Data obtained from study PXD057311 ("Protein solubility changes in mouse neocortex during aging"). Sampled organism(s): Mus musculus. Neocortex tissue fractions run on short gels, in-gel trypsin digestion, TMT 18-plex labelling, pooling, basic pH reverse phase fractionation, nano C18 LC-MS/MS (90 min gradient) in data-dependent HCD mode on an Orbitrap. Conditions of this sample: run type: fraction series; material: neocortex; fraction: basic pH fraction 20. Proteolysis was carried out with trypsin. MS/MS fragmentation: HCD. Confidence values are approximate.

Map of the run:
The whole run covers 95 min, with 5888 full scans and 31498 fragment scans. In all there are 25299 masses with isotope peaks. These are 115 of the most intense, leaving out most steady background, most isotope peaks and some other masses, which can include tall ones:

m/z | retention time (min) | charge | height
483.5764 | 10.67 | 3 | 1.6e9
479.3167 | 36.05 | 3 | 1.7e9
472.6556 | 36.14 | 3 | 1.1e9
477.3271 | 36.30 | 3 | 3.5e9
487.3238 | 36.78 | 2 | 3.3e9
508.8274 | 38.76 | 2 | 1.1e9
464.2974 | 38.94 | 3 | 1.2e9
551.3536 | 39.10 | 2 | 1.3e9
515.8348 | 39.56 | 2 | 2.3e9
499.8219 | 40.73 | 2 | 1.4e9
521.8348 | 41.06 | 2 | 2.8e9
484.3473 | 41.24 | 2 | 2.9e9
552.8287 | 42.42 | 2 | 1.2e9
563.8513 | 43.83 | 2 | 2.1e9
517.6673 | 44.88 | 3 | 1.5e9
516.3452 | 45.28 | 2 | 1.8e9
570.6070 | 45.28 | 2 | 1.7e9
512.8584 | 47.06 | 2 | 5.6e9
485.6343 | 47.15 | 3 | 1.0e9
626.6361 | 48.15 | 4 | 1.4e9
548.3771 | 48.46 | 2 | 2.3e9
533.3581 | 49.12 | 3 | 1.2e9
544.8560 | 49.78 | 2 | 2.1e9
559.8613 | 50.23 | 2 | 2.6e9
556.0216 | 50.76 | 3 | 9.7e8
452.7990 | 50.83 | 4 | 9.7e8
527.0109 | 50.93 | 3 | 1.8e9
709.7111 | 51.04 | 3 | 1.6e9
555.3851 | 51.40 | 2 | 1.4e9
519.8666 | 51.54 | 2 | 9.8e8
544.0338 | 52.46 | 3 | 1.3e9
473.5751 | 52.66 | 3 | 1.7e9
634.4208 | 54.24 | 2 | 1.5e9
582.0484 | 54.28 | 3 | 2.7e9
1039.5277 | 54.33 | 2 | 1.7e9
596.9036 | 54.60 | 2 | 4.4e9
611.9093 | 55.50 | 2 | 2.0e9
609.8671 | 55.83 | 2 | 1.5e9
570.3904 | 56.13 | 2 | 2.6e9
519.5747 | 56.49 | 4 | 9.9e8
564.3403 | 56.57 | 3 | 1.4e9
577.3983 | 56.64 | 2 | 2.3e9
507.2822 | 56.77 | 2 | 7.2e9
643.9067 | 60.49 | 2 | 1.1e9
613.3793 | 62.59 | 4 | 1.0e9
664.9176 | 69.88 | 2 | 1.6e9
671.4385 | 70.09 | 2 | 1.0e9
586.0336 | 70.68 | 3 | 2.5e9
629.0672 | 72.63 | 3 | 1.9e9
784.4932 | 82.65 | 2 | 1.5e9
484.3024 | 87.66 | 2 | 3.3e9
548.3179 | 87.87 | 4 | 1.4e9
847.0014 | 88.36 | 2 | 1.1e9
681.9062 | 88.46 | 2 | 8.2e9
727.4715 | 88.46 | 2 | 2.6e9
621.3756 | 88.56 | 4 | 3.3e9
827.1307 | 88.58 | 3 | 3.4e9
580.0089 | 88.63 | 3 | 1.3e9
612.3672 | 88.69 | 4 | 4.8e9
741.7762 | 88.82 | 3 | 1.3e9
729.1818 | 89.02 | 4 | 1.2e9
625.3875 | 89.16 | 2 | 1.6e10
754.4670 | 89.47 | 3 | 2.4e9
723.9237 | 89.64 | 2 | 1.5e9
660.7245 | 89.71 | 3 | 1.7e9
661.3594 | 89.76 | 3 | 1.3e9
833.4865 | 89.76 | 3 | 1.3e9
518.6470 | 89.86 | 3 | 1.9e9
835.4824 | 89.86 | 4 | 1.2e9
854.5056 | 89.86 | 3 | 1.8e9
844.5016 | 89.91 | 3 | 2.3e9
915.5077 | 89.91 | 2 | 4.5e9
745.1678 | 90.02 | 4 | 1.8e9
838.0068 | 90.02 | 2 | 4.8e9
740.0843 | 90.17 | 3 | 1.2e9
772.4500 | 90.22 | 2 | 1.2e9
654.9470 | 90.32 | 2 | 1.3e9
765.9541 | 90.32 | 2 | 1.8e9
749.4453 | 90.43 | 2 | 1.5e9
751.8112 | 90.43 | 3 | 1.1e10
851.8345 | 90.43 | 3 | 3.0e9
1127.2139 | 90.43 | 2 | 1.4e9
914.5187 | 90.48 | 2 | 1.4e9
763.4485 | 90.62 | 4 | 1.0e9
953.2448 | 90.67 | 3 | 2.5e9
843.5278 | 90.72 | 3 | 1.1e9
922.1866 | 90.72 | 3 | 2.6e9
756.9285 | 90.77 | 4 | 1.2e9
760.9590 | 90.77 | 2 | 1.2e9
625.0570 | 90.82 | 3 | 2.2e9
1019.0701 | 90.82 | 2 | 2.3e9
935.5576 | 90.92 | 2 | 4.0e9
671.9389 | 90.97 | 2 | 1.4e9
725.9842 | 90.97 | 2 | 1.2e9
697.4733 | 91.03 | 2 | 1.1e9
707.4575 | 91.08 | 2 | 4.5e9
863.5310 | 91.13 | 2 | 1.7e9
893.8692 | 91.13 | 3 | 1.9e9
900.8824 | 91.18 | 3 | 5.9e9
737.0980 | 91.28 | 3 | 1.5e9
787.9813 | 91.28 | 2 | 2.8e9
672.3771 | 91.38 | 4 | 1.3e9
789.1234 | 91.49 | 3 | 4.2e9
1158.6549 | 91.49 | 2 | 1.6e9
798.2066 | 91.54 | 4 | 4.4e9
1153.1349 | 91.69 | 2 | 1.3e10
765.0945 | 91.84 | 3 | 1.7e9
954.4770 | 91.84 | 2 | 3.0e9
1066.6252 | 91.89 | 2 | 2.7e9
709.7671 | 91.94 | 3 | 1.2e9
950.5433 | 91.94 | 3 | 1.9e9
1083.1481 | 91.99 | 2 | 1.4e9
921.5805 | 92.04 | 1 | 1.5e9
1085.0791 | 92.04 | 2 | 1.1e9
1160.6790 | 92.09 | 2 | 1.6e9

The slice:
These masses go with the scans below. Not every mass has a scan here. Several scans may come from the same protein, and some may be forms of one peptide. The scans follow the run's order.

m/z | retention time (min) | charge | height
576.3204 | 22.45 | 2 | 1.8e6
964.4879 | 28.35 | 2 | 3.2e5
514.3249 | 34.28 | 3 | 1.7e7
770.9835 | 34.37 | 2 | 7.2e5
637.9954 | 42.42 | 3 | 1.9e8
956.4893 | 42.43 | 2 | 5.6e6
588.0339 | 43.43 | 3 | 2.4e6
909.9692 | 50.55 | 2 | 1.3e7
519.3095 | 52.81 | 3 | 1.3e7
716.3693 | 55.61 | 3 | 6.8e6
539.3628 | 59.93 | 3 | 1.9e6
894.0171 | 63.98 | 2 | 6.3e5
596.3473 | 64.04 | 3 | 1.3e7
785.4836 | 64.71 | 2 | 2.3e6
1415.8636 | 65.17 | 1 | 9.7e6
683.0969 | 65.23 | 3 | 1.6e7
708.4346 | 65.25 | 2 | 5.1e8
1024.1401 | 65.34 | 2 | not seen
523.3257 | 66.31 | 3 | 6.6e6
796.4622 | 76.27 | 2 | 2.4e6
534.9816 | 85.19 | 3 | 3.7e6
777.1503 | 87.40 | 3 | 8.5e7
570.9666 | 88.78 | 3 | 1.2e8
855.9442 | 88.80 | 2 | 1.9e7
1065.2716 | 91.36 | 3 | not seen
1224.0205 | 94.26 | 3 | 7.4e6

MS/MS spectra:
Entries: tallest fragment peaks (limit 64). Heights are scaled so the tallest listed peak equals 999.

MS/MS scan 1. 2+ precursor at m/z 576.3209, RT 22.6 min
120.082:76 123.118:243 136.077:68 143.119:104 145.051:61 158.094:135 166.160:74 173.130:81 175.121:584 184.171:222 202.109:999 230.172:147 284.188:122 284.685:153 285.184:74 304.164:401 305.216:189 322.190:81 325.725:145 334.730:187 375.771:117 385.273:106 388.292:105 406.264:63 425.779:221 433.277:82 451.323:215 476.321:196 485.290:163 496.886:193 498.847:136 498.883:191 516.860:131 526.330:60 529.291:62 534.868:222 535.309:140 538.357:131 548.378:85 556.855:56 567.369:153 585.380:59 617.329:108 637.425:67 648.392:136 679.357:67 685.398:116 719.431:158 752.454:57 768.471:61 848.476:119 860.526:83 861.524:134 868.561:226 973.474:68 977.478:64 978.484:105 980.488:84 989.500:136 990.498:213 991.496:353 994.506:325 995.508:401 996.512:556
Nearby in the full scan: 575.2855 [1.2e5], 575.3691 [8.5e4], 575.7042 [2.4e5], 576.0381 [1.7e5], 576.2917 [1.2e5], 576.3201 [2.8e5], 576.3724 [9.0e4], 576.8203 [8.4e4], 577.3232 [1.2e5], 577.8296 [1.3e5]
Best match: (+304.21)-TEIAEER (98%)
Protein: Son of sevenless homolog 2 (Sos2, Q02384)
Explained peaks:
  158.094 y1-NH3
  175.121 y1
  304.164 y2
  305.216 cleaved tag
  406.264 b1
  535.309 b2
  617.329 y5
  648.392 b3
  719.431 b4
  848.476 b5

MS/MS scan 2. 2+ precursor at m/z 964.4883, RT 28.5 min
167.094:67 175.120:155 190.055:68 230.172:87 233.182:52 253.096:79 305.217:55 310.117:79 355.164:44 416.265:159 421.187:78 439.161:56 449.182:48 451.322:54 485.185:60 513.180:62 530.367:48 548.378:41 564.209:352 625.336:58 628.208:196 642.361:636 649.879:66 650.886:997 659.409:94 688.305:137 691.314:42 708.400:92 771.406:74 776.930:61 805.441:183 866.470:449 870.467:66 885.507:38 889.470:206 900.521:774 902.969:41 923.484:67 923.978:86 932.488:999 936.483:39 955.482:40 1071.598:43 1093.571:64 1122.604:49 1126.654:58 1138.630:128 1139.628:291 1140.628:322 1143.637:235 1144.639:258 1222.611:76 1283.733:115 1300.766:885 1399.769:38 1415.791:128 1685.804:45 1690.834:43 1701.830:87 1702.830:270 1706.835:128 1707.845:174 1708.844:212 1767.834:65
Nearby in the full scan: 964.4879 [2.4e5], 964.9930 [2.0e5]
Best match: (+42.01)-M(+15.99)EGHDPK(+304.21)EPEQLR (99%)
Protein: a variant or close relative of Heterogeneous nuclear ribonucleoprotein A3 (Hnrnpa3, Q8BG05)
Explained peaks:
  175.120 y1
  190.055 b1
  305.217 cleaved tag
  310.117 GHD internal
  355.164 PEQ internal
  416.265 y3
  439.161 EGHD internal
  449.182 b4-CH4SO
  485.185 a4
  513.180 b4
  564.209 b5-CH4SO
  625.336 y5-NH3
  628.208 b5
  642.361 y5
  650.886 y8^2
  659.409 PK(+304.21)E internal
  708.400 y9^2
  771.406 y6
  776.930 y10^2
  805.441 y11^2
  885.507 PK(+304.21)EPE internal
  932.488 prec-CH4SO^2
  955.482 prec-H2O^2
  1093.571 b7-CH4SO
  1222.611 b8-CH4SO
  1283.733 y8-NH3
  1300.766 y8
  1415.791 y9

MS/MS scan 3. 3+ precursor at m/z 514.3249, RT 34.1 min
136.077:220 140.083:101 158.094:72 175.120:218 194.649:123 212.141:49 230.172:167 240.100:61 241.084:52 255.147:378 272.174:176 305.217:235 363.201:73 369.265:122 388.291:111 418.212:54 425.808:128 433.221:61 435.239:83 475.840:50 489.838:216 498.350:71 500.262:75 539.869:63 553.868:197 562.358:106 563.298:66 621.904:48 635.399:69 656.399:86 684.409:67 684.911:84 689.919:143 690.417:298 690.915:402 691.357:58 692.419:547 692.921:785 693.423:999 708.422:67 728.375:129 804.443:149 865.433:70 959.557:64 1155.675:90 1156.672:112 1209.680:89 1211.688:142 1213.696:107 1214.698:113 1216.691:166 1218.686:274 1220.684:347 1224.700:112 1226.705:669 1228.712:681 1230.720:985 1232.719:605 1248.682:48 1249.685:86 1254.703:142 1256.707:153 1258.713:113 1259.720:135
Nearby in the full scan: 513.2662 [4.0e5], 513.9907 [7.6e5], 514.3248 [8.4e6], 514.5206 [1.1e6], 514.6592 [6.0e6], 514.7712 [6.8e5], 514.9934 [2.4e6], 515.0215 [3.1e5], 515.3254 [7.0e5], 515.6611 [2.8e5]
Best match: (+304.21)-K(+304.21)LQQYPR (99%)
Protein: Dynamin-1 (Dnm1, P39053)
Explained peaks:
  136.077 immonium Y
  158.094 y1-NH3
  175.120 y1
  255.147 y2-NH3
  272.174 y2
  305.217 cleaved tag
  369.265 b1^2
  418.212 y3-NH3
  425.808 b2^2
  435.239 y3
  489.838 b3^2
  553.868 b4^2
  563.298 y4
  635.399 b5^2
  691.357 y5
  804.443 y6

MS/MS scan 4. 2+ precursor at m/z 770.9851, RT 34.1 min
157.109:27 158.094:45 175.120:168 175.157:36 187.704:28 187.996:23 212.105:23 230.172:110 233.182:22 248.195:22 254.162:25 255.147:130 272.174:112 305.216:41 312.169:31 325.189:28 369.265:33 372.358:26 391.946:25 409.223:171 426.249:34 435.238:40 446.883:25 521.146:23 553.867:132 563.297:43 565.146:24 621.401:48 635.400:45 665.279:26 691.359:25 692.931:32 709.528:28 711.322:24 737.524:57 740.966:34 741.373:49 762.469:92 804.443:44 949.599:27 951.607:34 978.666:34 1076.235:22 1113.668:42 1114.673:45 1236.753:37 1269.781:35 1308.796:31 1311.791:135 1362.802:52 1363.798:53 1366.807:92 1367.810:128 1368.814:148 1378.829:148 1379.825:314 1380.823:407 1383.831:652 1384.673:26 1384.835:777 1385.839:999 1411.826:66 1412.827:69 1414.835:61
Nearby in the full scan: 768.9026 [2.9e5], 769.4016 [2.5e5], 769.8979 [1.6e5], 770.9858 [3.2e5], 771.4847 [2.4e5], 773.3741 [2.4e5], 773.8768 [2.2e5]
The same neutral mass as scan 3, in a different charge state and at about the same time. Recurring here: that scan's b4^2, b5^2, y1, y2, y3, y4, y5 and y6.
Best match: (+304.21)-K(+304.21)LQQYPR (99%)
Protein: Dynamin-1 (Dnm1, P39053)
Explained peaks:
  157.109 y1-H2O
  158.094 y1-NH3
  175.120 y1
  254.162 y2-H2O
  255.147 y2-NH3
  272.174 y2
  305.216 cleaved tag
  435.238 y3
  553.867 b4^2
  563.297 y4
  635.400 b5^2
  691.359 y5
  709.528 a1
  737.524 b1
  762.469 prec-NH3^2
  804.443 y6
  978.666 b3
  1269.781 b5

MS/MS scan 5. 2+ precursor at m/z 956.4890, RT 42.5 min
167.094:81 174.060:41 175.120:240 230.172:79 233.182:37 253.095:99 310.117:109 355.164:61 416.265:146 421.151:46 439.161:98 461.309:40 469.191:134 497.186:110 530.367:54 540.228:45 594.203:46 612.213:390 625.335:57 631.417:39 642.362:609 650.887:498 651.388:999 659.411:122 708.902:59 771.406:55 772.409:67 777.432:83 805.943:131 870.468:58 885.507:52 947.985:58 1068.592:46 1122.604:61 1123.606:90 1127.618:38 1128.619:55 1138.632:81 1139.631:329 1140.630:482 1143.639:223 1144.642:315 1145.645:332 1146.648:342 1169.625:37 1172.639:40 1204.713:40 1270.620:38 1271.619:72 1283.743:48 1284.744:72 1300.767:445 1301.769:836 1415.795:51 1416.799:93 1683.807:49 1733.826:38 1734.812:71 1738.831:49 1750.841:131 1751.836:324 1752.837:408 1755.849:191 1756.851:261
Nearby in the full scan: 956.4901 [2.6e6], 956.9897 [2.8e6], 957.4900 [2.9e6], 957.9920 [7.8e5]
Relative to scan 2, this peptide measures about 16.00 Da lighter. The peaks in common include scan 2's y1, y3, y5, y6, y8, y8^2 and y9. Shifted by that mass: scan 2's b1 to 174.060, b4 to 497.186, b5 to 612.213.
Best match: (+42.01)-MEGHDPK(+304.21)EPEQLR (99%)
Protein: a variant or close relative of Heterogeneous nuclear ribonucleoprotein A3 (Hnrnpa3, Q8BG05)
Explained peaks:
  174.060 b1
  175.120 y1
  310.117 GHD internal
  355.164 PEQ internal
  416.265 y3
  439.161 EGHD internal
  469.191 a4
  497.186 b4
  594.203 b5-H2O
  612.213 b5
  625.335 y5-NH3
  642.362 y5
  650.887 y8^2
  659.411 PK(+304.21)E internal
  771.406 y6
  885.507 PK(+304.21)EPE internal
  947.985 prec-NH3^2
  1270.620 b8
  1283.743 y8-NH3
  1284.744 y8-NH3+i
  1300.767 y8
  1415.795 y9

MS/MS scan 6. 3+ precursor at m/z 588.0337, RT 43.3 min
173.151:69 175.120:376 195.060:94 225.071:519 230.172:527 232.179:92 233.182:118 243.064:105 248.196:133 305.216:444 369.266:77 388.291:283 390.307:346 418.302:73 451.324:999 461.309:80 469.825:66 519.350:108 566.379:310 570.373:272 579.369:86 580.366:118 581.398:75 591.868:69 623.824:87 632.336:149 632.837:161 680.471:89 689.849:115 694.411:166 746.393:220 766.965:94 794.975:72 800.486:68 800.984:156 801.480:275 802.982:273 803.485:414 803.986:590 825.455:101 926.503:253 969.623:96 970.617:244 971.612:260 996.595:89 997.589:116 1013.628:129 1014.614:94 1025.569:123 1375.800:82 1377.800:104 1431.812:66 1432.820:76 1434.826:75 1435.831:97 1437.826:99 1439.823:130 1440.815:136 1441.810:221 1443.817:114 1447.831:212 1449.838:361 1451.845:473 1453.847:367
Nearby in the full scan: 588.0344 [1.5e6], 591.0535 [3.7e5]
Best match: (+304.21)-K(+304.21)VTMNEK(+304.21) (99%)
Protein: Beta-chimaerin (Chn2, Q80XD1)
Explained peaks:
  305.216 cleaved tag
  369.266 b1^2
  451.324 y1
  580.366 y2
  591.868 b5^2
  694.411 y3
  825.455 y4
  926.503 y5
  1025.569 y6

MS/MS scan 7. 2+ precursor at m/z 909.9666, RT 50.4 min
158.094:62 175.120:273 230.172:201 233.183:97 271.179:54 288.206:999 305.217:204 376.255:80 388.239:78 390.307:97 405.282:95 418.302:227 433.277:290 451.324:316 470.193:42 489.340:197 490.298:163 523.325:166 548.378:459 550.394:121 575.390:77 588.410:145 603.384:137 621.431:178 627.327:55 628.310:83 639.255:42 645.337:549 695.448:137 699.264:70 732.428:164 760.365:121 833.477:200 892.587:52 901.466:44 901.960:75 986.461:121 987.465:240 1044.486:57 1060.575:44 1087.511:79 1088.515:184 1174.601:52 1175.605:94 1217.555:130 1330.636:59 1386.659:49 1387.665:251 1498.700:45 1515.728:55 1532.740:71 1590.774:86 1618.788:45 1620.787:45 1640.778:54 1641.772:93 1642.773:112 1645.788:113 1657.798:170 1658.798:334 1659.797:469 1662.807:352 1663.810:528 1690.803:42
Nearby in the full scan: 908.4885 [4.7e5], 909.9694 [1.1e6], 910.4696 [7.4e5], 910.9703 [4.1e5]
Best match: (+304.21)-QGIETPEDQNDLR (99%)
Protein: Splicing factor 1 (Sf1, Q64213)
Explained peaks:
  158.094 y1-NH3
  175.120 y1
  271.179 y2-NH3
  288.206 y2
  305.217 cleaved tag
  405.282 a1
  433.277 b1
  470.193 PEDQ internal
  490.298 b2
  575.390 a3
  603.384 b3
  627.327 y5-H2O
  628.310 y5-NH3
  645.337 y5
  699.264 PEDQND internal
  732.428 b4
  760.365 y6
  833.477 b5
  986.461 y8
  1087.511 y9
  1174.601 b8
  1386.659 y12

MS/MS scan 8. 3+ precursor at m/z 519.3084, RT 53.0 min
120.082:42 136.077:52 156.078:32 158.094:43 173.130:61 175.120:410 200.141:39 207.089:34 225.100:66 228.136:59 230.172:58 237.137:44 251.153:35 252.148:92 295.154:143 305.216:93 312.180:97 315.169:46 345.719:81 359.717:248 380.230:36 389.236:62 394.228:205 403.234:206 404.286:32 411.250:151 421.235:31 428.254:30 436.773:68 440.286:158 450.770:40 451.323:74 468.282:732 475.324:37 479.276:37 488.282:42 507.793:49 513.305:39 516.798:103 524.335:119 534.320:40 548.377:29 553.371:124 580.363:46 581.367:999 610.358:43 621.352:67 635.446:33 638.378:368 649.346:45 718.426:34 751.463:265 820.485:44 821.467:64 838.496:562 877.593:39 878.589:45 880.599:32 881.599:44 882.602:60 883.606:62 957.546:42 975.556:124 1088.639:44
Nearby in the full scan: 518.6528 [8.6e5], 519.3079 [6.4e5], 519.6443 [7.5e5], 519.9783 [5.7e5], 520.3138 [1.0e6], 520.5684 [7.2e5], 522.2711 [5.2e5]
Best match: (+304.21)-YLHSLNIVHR (99%)
Protein: Serine/threonine-protein kinase DCLK1 (Dclk1, Q9JLM8)
Explained peaks:
  136.077 immonium Y
  158.094 y1-NH3
  175.120 y1
  200.141 LN-CO internal
  207.089 HS-H2O internal
  225.100 HS internal
  228.136 LN internal
  237.137 VH internal
  251.153 LH internal
  295.154 y2-NH3
  305.216 cleaved tag
  312.180 y2
  315.169 SLN internal
  359.717 b3^2
  394.228 b4-H2O^2
  403.234 b4^2
  411.250 y3
  428.254 SLNI internal
  440.286 a1
  450.770 b5-H2O^2
  468.282 b1
  479.276 y8-H2O^2
  488.282 y8^2
  507.793 b6-H2O^2
  513.305 prec-H2O^3
  516.798 b6^2
  524.335 y4
  553.371 a2
  581.367 b2
  621.352 y5-NH3
  638.378 y5
  718.426 b3
  751.463 y6
  820.485 y7-H2O
  821.467 y7-NH3
  838.496 y7
  957.546 y8-H2O
  975.556 y8
  1088.639 y9

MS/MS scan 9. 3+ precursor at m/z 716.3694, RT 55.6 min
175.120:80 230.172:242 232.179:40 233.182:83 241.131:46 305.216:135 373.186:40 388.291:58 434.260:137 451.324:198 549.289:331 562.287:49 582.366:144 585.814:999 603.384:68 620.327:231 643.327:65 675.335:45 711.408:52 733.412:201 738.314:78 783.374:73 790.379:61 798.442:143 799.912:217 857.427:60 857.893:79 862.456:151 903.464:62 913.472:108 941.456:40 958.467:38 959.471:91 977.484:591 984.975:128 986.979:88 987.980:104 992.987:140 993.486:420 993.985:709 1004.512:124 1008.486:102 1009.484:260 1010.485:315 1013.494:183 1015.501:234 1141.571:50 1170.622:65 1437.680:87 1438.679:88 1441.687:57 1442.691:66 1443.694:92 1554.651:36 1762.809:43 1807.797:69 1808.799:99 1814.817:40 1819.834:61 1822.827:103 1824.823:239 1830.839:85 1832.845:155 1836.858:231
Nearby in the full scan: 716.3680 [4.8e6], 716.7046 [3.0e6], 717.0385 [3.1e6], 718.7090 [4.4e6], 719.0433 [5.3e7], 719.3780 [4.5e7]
Best match: (+304.21)-EDALEDTRDSEMK(+304.21) (99%)
Protein: Clusterin (Clu, Q06890)
Explained peaks:
  305.216 cleaved tag
  373.186 DTR internal
  434.260 b1
  451.324 y1
  549.289 b2
  582.366 y2
  585.814 y7^2
  620.327 b3
  643.327 y8^2
  675.335 b9^2
  711.408 y3
  733.412 b4
  783.374 b11^2
  798.442 y4
  799.912 y11^2
  857.427 y12^2
  862.456 b5
  913.472 y5
  959.471 b6-H2O
  977.484 b6
  1170.622 y7

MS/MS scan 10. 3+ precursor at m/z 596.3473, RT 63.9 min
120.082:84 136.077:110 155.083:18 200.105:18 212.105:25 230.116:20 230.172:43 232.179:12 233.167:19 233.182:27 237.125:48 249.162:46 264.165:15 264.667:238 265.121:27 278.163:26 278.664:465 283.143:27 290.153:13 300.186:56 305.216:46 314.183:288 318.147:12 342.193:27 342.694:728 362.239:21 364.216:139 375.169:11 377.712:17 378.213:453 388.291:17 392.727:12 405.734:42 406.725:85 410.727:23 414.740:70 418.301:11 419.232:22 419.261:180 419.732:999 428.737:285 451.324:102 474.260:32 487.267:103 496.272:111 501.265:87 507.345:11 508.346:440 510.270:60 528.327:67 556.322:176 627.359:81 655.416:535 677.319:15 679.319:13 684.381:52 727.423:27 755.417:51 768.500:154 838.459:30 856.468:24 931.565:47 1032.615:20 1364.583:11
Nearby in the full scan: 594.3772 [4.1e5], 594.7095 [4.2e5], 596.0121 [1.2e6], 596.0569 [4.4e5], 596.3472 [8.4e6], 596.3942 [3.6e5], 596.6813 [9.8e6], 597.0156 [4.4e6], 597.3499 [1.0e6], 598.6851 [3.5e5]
Best match: (+304.21)-GGHAGATYIFGK(+304.21) (99%)
Protein: Neurexin-3-beta (Nrxn3, Q8C985)
Explained peaks:
  120.082 immonium F
  136.077 immonium Y
  200.105 AGA internal
  212.105 GAT-H2O internal
  230.116 GAT internal
  237.125 TY-CO internal
  265.121 TY internal
  278.664 b3^2
  305.216 cleaved tag
  314.183 b4^2
  342.694 b5^2
  362.239 b1
  378.213 b6^2
  419.261 b2
  419.732 b7-H2O^2
  428.737 b7^2
  451.324 y1
  501.265 b8-H2O^2
  508.346 y2
  510.270 b8^2
  528.327 a3
  556.322 b3
  627.359 b4
  655.416 y3
  684.381 b5
  727.423 a6
  755.417 b6
  768.500 y4
  838.459 b7-H2O
  856.468 b7
  931.565 y5
  1032.615 y6

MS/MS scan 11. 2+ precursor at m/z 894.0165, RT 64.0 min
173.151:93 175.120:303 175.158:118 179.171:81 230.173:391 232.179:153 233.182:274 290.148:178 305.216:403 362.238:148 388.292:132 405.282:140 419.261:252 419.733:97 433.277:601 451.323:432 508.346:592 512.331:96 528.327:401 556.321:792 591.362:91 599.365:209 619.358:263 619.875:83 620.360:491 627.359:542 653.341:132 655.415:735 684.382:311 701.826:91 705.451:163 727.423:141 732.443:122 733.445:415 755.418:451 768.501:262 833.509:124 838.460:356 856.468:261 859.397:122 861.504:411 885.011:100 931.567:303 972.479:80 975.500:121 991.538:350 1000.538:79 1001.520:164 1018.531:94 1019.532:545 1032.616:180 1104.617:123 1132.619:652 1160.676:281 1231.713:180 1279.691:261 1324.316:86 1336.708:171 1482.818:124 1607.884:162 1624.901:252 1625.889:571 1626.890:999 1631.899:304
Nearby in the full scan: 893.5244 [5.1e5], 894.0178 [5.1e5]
Same neutral mass as scan 10, in a different charge state and at about the same time. The peaks in common include that scan's b6, b7, y1, y2, y3, y4, y5 and y6.
Best match: (+304.21)-GGHAGATYIFGK(+304.21) (99%)
Protein: Neurexin-3-beta (Nrxn3, Q8C985)
Explained peaks:
  305.216 cleaved tag
  362.238 b1
  419.261 b2
  419.733 b7-H2O^2
  451.323 y1
  508.346 y2
  528.327 a3
  556.321 b3
  599.365 a4
  627.359 b4
  655.415 y3
  684.382 b5
  727.423 a6
  755.418 b6
  768.501 y4
  838.460 b7-H2O
  856.468 b7
  885.011 prec-H2O^2
  931.567 y5
  991.538 a8
  1001.520 b8-H2O
  1019.532 b8
  1032.616 y6
  1104.617 a9
  1132.619 b9
  1160.676 y8
  1231.713 y9
  1279.691 b10
  1336.708 b11

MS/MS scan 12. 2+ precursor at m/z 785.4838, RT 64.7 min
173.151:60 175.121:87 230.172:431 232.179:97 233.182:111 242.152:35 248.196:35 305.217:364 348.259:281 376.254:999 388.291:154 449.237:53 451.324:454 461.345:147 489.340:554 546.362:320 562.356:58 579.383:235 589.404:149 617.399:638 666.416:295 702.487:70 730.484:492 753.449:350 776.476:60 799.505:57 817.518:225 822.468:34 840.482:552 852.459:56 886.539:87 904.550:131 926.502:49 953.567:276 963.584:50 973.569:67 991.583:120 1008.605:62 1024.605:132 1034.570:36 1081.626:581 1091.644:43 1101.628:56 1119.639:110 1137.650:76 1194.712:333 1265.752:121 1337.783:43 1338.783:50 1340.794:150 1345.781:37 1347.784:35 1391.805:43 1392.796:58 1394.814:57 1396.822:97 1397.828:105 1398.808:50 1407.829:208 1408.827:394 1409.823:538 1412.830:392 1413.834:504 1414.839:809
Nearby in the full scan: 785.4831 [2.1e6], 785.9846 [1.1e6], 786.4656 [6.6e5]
Best match: (+304.21)-AIGALSSSQK(+304.21) (99%)
Protein: Leucine zipper protein 1 (Luzp1, Q8R4U7)
Explained peaks:
  242.152 IGA internal
  305.217 cleaved tag
  348.259 a1
  376.254 b1
  451.324 y1
  461.345 a2
  489.340 b2
  546.362 b3
  562.356 y2-NH3
  579.383 y2
  589.404 a4
  617.399 b4
  666.416 y3
  702.487 a5
  730.484 b5
  753.449 y4
  776.476 prec-H2O^2
  799.505 b6-H2O
  817.518 b6
  822.468 y5-H2O
  840.482 y5
  886.539 b7-H2O
  904.550 b7
  953.567 y6
  963.584 a8
  973.569 b8-H2O
  991.583 b8
  1024.605 y7
  1081.626 y8
  1091.644 a9
  1101.628 b9-H2O
  1119.639 b9
  1194.712 y9

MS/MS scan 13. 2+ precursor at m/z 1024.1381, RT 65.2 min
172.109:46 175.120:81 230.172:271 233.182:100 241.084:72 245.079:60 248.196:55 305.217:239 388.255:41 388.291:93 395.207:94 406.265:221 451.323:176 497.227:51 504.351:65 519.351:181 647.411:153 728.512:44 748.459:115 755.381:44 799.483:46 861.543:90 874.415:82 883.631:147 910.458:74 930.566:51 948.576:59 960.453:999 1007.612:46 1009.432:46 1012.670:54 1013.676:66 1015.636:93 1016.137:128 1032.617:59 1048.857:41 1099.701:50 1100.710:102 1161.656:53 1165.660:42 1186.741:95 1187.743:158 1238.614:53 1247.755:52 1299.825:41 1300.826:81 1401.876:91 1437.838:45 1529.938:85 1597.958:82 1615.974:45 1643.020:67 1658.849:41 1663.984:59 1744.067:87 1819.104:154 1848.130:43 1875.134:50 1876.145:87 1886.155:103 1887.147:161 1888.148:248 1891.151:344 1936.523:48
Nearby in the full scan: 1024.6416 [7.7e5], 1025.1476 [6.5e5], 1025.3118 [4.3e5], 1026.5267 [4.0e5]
Best match: (+304.21)-TLQTLSSEK(+304.21)K(+304.21) (99%)
Protein: Serine/threonine-protein kinase DCLK1 (Dclk1, Q9JLM8)
Explained peaks:
  305.217 cleaved tag
  406.265 b1
  451.323 y1
  519.351 b2
  647.411 b3
  748.459 b4
  861.543 b5
  883.631 y2
  930.566 b6-H2O
  948.576 b6
  1012.670 y3
  1013.676 y3+i
  1015.636 prec-NH3^2
  1016.137 prec-NH3^2+i
  1099.701 y4
  1186.741 y5
  1299.825 y6

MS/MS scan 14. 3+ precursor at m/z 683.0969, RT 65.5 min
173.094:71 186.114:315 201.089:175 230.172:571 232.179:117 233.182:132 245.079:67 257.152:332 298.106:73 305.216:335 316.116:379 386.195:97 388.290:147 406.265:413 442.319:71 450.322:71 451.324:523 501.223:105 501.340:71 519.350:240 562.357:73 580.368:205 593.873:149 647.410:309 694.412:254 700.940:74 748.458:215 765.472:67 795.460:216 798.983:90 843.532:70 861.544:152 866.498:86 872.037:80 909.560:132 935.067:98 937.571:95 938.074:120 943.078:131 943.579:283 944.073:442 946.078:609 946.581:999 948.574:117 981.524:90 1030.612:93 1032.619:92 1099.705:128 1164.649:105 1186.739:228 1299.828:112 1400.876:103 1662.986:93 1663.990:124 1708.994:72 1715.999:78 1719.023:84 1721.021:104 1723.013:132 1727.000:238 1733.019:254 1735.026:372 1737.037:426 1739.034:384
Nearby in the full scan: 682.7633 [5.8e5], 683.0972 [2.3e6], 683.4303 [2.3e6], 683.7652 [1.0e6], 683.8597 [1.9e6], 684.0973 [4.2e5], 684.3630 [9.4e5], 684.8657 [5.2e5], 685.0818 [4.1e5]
Same neutral mass as scan 13, at another charge and at about the same time. The peaks in common include that scan's b3, b4, b5, b6, y1, y4, y5 and y6.
Best match: (+304.21)-TLQTLSSEK(+304.21)K(+304.21) (99%)
Protein: Serine/threonine-protein kinase DCLK1 (Dclk1, Q9JLM8)
Explained peaks:
  305.216 cleaved tag
  406.265 b1
  442.319 y2^2
  451.324 y1
  501.340 b2-H2O
  519.350 b2
  593.873 y5^2
  647.410 b3
  700.940 y7^2
  748.458 b4
  798.983 b9^2
  843.532 b5-H2O
  861.544 b5
  948.574 b6
  1099.705 y4
  1164.649 b8
  1186.739 y5
  1299.828 y6
  1400.876 y7

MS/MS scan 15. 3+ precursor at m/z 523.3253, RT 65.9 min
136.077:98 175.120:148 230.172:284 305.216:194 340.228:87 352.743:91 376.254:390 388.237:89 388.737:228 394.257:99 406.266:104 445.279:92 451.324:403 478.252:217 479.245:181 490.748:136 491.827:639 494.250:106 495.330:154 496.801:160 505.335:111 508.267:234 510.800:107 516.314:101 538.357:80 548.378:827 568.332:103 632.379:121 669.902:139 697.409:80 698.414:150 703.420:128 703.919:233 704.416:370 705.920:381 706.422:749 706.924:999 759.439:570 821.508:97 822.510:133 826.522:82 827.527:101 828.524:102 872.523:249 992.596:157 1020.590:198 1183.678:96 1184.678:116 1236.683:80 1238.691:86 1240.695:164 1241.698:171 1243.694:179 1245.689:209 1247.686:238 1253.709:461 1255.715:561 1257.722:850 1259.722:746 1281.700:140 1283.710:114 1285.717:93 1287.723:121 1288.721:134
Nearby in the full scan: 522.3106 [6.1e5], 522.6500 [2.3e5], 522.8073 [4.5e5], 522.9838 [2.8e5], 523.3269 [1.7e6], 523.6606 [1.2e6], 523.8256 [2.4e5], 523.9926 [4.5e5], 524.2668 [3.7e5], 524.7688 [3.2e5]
Best match: (+304.21)-TVRDLMPK(+304.21) (98%)
Protein: Dynamin-1 (Dnm1, P39053)
Explained peaks:
  305.216 cleaved tag
  388.237 y7^3
  388.737 b4^2
  406.266 b1
  445.279 b5^2
  451.324 y1
  505.335 b2
  510.800 b6^2
  548.378 y2
  759.439 b4-NH3
  872.523 b5-NH3
  992.596 a6
  1020.590 b6

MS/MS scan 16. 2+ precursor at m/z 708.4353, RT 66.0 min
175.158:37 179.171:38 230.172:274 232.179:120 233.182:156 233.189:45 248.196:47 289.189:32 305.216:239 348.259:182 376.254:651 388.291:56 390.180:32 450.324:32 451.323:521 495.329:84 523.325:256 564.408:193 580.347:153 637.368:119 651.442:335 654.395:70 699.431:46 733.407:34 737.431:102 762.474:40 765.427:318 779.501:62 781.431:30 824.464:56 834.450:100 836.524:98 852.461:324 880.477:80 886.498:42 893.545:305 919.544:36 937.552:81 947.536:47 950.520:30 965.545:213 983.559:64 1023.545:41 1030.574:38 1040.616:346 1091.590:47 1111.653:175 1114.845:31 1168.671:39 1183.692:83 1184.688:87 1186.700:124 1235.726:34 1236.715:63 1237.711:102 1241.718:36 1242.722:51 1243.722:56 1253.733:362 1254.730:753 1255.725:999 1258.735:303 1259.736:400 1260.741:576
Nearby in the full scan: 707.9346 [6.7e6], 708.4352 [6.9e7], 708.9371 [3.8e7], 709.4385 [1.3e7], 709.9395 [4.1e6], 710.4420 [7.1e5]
Best match: (+304.21)-AFGGQSLK(+304.21) (99%)
Protein: Succinate dehydrogenase [ubiquinone] flavoprotein subunit, mitochondrial (Sdha, Q8K2B3)
Explained peaks:
  305.216 cleaved tag
  348.259 a1
  376.254 b1
  390.180 FGGQ internal
  451.323 y1
  495.329 a2
  523.325 b2
  564.408 y2
  580.347 b3
  637.368 b4
  651.442 y3
  699.431 prec-H2O^2
  737.431 a5
  762.474 y4-NH3
  765.427 b5
  779.501 y4
  824.464 a6
  834.450 b6-H2O
  836.524 y5
  852.461 b6
  893.545 y6
  937.552 a7
  947.536 b7-H2O
  965.545 b7
  1040.616 y7

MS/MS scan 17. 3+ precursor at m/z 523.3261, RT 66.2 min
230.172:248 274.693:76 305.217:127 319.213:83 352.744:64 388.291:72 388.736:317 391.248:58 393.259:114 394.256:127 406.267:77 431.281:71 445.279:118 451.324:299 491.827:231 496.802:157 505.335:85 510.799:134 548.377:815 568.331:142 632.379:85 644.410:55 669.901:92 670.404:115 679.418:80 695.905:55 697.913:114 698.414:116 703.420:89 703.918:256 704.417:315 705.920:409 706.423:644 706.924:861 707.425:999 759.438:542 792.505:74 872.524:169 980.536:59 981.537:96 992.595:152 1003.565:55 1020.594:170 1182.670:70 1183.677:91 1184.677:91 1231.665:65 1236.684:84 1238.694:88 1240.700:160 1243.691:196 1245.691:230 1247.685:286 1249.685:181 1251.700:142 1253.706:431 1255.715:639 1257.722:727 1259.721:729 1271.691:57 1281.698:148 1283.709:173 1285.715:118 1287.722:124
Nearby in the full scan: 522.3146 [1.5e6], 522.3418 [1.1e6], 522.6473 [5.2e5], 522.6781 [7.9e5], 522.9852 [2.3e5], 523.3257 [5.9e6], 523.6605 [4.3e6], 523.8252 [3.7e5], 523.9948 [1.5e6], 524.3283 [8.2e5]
The same precursor as scan 15 and at about the same time. The peaks in common include that scan's b1, b2, b4^2, b5^2, b6, b6^2, y1 and y2.
Best match: (+304.21)-TVRDLMPK(+304.21) (95%)
Protein: Dynamin-1 (Dnm1, P39053)
Explained peaks:
  274.693 y2^2
  305.217 cleaved tag
  388.736 b4^2
  406.267 b1
  445.279 b5^2
  451.324 y1
  505.335 b2
  510.799 b6^2
  548.377 y2
  644.410 b3-NH3
  679.418 y3
  759.438 b4-NH3
  792.505 y4
  872.524 b5-NH3
  992.595 a6
  1003.565 b6-NH3
  1020.594 b6

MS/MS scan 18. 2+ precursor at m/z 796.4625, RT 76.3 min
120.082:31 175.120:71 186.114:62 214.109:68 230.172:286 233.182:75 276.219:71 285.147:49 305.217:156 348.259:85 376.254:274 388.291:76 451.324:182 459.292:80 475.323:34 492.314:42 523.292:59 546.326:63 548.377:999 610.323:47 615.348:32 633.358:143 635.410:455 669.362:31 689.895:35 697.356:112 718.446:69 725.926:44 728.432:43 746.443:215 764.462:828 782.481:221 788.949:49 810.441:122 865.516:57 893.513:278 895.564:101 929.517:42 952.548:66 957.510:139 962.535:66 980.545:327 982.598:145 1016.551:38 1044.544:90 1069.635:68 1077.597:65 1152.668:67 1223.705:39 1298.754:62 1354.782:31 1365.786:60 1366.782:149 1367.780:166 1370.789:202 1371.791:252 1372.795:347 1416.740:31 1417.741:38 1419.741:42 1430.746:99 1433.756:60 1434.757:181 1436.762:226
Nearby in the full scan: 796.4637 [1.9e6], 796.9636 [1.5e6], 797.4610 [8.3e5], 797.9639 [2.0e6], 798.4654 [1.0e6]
Best match: (+304.21)-AM(+15.99)SSLFSPK(+304.21) (99%)
Protein: Serine--tRNA ligase, cytoplasmic (Sars1, Q8C483)
Explained peaks:
  120.082 immonium F
  305.217 cleaved tag
  348.259 a1
  376.254 b1
  451.324 y1
  459.292 b2-CH4SO
  523.292 b2
  546.326 b3-CH4SO
  548.377 y2
  610.323 b3
  633.358 b4-CH4SO
  635.410 y3
  669.362 a4
  697.356 b4
  746.443 b5-CH4SO
  764.462 y4-H2O
  782.481 y4
  810.441 b5
  893.513 b6-CH4SO
  895.564 y5
  929.517 a6
  957.510 b6
  980.545 b7-CH4SO
  982.598 y6
  1016.551 a7
  1044.544 b7
  1069.635 y7
  1077.597 b8-CH4SO
  1152.668 y8-CH4SO

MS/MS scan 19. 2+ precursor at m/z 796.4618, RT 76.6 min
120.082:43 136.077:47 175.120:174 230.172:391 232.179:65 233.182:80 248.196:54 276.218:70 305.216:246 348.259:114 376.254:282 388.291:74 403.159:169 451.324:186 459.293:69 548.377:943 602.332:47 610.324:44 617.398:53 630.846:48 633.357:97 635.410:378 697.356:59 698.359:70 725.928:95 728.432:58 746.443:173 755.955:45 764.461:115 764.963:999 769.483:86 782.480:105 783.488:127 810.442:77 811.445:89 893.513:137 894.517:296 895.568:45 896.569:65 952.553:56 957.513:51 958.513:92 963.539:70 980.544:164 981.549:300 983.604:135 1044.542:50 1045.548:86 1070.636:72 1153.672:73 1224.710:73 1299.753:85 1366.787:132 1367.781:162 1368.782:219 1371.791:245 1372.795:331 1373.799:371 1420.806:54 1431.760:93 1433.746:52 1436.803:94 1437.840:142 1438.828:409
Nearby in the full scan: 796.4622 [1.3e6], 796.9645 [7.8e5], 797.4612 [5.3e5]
Same precursor as scan 18 and at about the same time. Recurring here: scan 18's b5, b6, b7, y1, y2, y3, y4 and y5.
Best match: (+304.21)-AM(+15.99)SSLFSPK(+304.21) (99%)
Protein: Serine--tRNA ligase, cytoplasmic (Sars1, Q8C483)
Explained peaks:
  120.082 immonium F
  305.216 cleaved tag
  348.259 a1
  376.254 b1
  451.324 y1
  459.293 b2-CH4SO
  548.377 y2
  610.324 b3
  617.398 y3-H2O
  633.357 b4-CH4SO
  635.410 y3
  697.356 b4
  746.443 b5-CH4SO
  764.461 prec-CH4SO^2
  782.480 y4
  810.442 b5
  893.513 b6-CH4SO
  895.568 y5
  957.513 b6
  980.544 b7-CH4SO
  1044.542 b7

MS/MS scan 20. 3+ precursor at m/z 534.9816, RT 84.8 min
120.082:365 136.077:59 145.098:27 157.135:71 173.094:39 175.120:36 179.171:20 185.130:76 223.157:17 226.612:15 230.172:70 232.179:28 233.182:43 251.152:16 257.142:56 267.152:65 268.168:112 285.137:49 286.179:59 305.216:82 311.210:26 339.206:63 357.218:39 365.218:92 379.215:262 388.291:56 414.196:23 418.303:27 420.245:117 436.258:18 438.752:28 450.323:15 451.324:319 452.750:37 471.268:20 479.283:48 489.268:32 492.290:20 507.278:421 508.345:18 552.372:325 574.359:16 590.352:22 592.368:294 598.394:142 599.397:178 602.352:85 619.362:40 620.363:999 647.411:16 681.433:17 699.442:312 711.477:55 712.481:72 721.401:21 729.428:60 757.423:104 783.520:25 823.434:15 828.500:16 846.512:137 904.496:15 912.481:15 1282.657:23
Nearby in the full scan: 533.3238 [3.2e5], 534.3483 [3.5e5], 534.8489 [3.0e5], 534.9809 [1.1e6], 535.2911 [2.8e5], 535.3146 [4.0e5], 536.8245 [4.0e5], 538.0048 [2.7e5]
Best match: (+304.21)-DSLHFFTK(+304.21) (99%)
Protein: Guanine nucleotide-binding protein-like 3 (Gnl3, Q8CI11)
Explained peaks:
  120.082 immonium F
  223.157 LH-CO internal
  251.152 LH internal
  257.142 HF-CO internal
  285.137 HF internal
  305.216 cleaved tag
  379.215 b4^2
  420.245 b1
  451.324 y1
  452.750 b5^2
  479.283 a2
  489.268 b2-H2O
  492.290 y5^2
  507.278 b2
  552.372 y2
  592.368 a3
  602.352 b3-H2O
  620.363 b3
  681.433 y3-H2O
  699.442 y3
  729.428 a4
  757.423 b4
  828.500 y4-H2O
  846.512 y4
  904.496 b5

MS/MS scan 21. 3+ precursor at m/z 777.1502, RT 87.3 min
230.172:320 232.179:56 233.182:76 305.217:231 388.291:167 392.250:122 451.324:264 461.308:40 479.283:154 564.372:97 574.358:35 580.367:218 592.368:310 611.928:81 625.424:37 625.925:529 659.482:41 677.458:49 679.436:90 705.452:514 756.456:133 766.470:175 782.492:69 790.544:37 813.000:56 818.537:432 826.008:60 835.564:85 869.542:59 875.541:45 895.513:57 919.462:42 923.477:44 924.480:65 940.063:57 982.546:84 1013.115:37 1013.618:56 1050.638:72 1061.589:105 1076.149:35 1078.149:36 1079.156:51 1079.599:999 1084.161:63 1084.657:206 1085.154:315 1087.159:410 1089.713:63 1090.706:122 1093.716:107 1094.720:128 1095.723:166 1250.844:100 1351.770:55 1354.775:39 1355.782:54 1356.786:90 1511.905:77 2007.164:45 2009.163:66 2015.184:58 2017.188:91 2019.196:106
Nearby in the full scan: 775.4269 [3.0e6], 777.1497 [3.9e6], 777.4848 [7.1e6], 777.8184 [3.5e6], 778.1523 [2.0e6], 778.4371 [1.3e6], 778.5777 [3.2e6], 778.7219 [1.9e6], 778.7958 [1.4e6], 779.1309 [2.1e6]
Best match: (+304.21)-SSILIK(+304.21)PSESVEK(+304.21) (99%)
Protein: Leucine zipper protein 1 (Luzp1, Q8R4U7)
Explained peaks:
  305.217 cleaved tag
  392.250 b1
  451.324 y1
  479.283 b2
  564.372 a3
  574.358 b3-H2O
  580.367 y2
  592.368 b3
  625.925 b6^2
  659.482 LIK(+304.21) internal
  677.458 a4
  679.436 y3
  705.452 b4
  756.456 y8^2
  766.470 y4
  782.492 b9^2
  790.544 a5
  813.000 y9^2
  818.537 b5
  826.008 b10^2
  869.542 y10^2
  875.541 b11^2
  895.513 y5
  940.063 b12^2
  982.546 y6
  1061.589 y7-H2O
  1079.599 y7
  1250.844 b6
  1511.905 y8

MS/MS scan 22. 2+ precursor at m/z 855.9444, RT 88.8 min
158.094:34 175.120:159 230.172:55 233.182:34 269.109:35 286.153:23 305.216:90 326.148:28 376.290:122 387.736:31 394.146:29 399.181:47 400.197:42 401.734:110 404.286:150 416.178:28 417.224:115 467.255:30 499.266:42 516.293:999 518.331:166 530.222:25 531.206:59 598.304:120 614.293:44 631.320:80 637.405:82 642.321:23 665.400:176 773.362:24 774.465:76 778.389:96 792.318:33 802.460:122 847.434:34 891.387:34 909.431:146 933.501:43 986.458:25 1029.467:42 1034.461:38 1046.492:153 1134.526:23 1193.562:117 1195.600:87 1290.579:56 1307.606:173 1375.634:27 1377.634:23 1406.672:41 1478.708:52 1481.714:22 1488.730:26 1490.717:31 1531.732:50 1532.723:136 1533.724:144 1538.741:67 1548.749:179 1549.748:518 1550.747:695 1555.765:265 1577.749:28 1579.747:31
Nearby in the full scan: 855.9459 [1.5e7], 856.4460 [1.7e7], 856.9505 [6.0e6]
Best match: (+304.21)-VNFHMFDVGGQR (99%)
Protein: Guanine nucleotide-binding protein G(s) subunit alpha isoforms short (Gnas, P63094) (or a close relative)
Explained peaks:
  158.094 y1-NH3
  175.120 y1
  269.109 HM internal
  286.153 y2-NH3
  305.216 cleaved tag
  376.290 a1
  394.146 MFD internal
  399.181 NFH internal
  400.197 y4-NH3
  404.286 b1
  416.178 FHM internal
  417.224 y4
  499.266 y5-NH3
  516.293 y5
  518.331 b2
  530.222 NFHM internal
  531.206 HMFD internal
  598.304 b7^2
  614.293 y6-NH3
  631.320 y6
  637.405 a3
  665.400 b3
  774.465 a4
  778.389 y7
  802.460 b4
  847.434 prec-NH3^2
  909.431 y8
  933.501 b5
  1029.467 y9-NH3
  1046.492 y9
  1193.562 y10
  1195.600 b7
  1290.579 y11-NH3
  1307.606 y11

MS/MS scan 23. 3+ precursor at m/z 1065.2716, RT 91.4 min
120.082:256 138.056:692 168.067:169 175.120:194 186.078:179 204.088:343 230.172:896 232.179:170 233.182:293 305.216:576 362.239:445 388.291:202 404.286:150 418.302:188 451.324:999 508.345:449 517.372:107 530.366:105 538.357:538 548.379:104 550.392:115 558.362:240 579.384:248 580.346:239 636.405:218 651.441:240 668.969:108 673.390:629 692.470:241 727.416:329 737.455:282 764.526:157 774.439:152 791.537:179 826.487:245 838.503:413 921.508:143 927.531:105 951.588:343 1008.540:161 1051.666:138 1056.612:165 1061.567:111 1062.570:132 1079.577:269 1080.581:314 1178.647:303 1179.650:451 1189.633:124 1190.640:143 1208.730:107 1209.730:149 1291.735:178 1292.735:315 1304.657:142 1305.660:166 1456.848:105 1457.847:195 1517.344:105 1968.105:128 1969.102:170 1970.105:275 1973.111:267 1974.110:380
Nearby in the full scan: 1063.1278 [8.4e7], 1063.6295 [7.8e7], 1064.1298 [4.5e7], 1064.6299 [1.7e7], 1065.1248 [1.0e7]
Best match: (+304.21)-GFAFVTFDDHDSVDK(+304.21)IVIQK(+304.21) (99%)
Protein: Heterogeneous nuclear ribonucleoprotein A1 (Hnrnpa1, P49312)
Explained peaks:
  120.082 immonium F
  305.216 cleaved tag
  362.239 b1
  451.324 y1
  579.384 y2
  580.346 b3
  668.969 y6^2
  692.470 y3
  727.416 b4
  791.537 y4
  826.487 b5
  927.531 b6
  1189.633 b8
  1190.640 b8+i
  1304.657 b9
  1305.660 b9+i

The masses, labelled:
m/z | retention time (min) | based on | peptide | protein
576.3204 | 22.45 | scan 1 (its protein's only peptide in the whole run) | (+304.21)-TEIAEER | Sos2 (rests on one peptide)
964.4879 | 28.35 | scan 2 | (+42.01)-M(+15.99)EGHDPK(+304.21)EPEQLR | a variant or close relative of Hnrnpa3
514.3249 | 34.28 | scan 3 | (+304.21)-K(+304.21)LQQYPR | Dnm1
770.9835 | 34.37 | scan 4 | (+304.21)-K(+304.21)LQQYPR | Dnm1
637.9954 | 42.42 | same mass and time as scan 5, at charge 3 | (+42.01)-MEGHDPK(+304.21)EPEQLR | a variant or close relative of Hnrnpa3
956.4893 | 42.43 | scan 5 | (+42.01)-MEGHDPK(+304.21)EPEQLR | a variant or close relative of Hnrnpa3
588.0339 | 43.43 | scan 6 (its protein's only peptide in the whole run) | (+304.21)-K(+304.21)VTMNEK(+304.21) | Chn2 (rests on one peptide)
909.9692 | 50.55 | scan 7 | (+304.21)-QGIETPEDQNDLR | Sf1
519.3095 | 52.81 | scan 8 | (+304.21)-YLHSLNIVHR | Dclk1
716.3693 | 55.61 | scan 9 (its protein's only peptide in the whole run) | (+304.21)-EDALEDTRDSEMK(+304.21) | Clu (rests on one peptide)
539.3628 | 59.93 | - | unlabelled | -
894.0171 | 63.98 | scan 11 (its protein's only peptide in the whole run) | (+304.21)-GGHAGATYIFGK(+304.21) | Nrxn3 (rests on one peptide)
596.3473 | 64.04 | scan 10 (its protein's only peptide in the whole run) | (+304.21)-GGHAGATYIFGK(+304.21) | Nrxn3 (rests on one peptide)
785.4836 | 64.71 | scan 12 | (+304.21)-AIGALSSSQK(+304.21) | Luzp1
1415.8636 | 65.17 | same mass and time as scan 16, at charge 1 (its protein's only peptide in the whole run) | (+304.21)-AFGGQSLK(+304.21) | Sdha (rests on one peptide)
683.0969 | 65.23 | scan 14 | (+304.21)-TLQTLSSEK(+304.21)K(+304.21) | Dclk1
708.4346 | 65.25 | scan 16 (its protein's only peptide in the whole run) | (+304.21)-AFGGQSLK(+304.21) | Sdha (rests on one peptide)
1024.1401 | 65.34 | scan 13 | (+304.21)-TLQTLSSEK(+304.21)K(+304.21) | Dclk1
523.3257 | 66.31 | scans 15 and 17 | (+304.21)-TVRDLMPK(+304.21) | Dnm1
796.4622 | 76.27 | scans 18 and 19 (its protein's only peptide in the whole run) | (+304.21)-AM(+15.99)SSLFSPK(+304.21) | Sars1 (rests on one peptide)
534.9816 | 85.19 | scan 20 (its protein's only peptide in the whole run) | (+304.21)-DSLHFFTK(+304.21) | Gnl3 (rests on one peptide)
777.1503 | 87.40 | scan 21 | (+304.21)-SSILIK(+304.21)PSESVEK(+304.21) | Luzp1
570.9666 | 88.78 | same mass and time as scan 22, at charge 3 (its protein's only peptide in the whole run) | (+304.21)-VNFHMFDVGGQR | Gnas (or a close relative) (rests on one peptide)
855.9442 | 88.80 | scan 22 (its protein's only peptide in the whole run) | (+304.21)-VNFHMFDVGGQR | Gnas (or a close relative) (rests on one peptide)
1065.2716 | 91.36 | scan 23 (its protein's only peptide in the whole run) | (+304.21)-GFAFVTFDDHDSVDK(+304.21)IVIQK(+304.21) | Hnrnpa1 (rests on one peptide)
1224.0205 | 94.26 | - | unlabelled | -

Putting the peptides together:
- Scans 3, 4, 15 and 17: 2 peptides of Dynamin-1 (Dnm1, P39053). These scans cover residues 445-451 and 676-683 of its 867 residues.
- Scans 8, 13 and 14: 2 peptides of Serine/threonine-protein kinase DCLK1 (Dclk1, Q9JLM8). These scans cover residues 46-55 and 517-526 of its 756 residues.
- Scans 12 and 21: 2 peptides of Leucine zipper protein 1 (Luzp1, Q8R4U7). These scans cover residues 564-573 and 878-890 of its 1068 residues.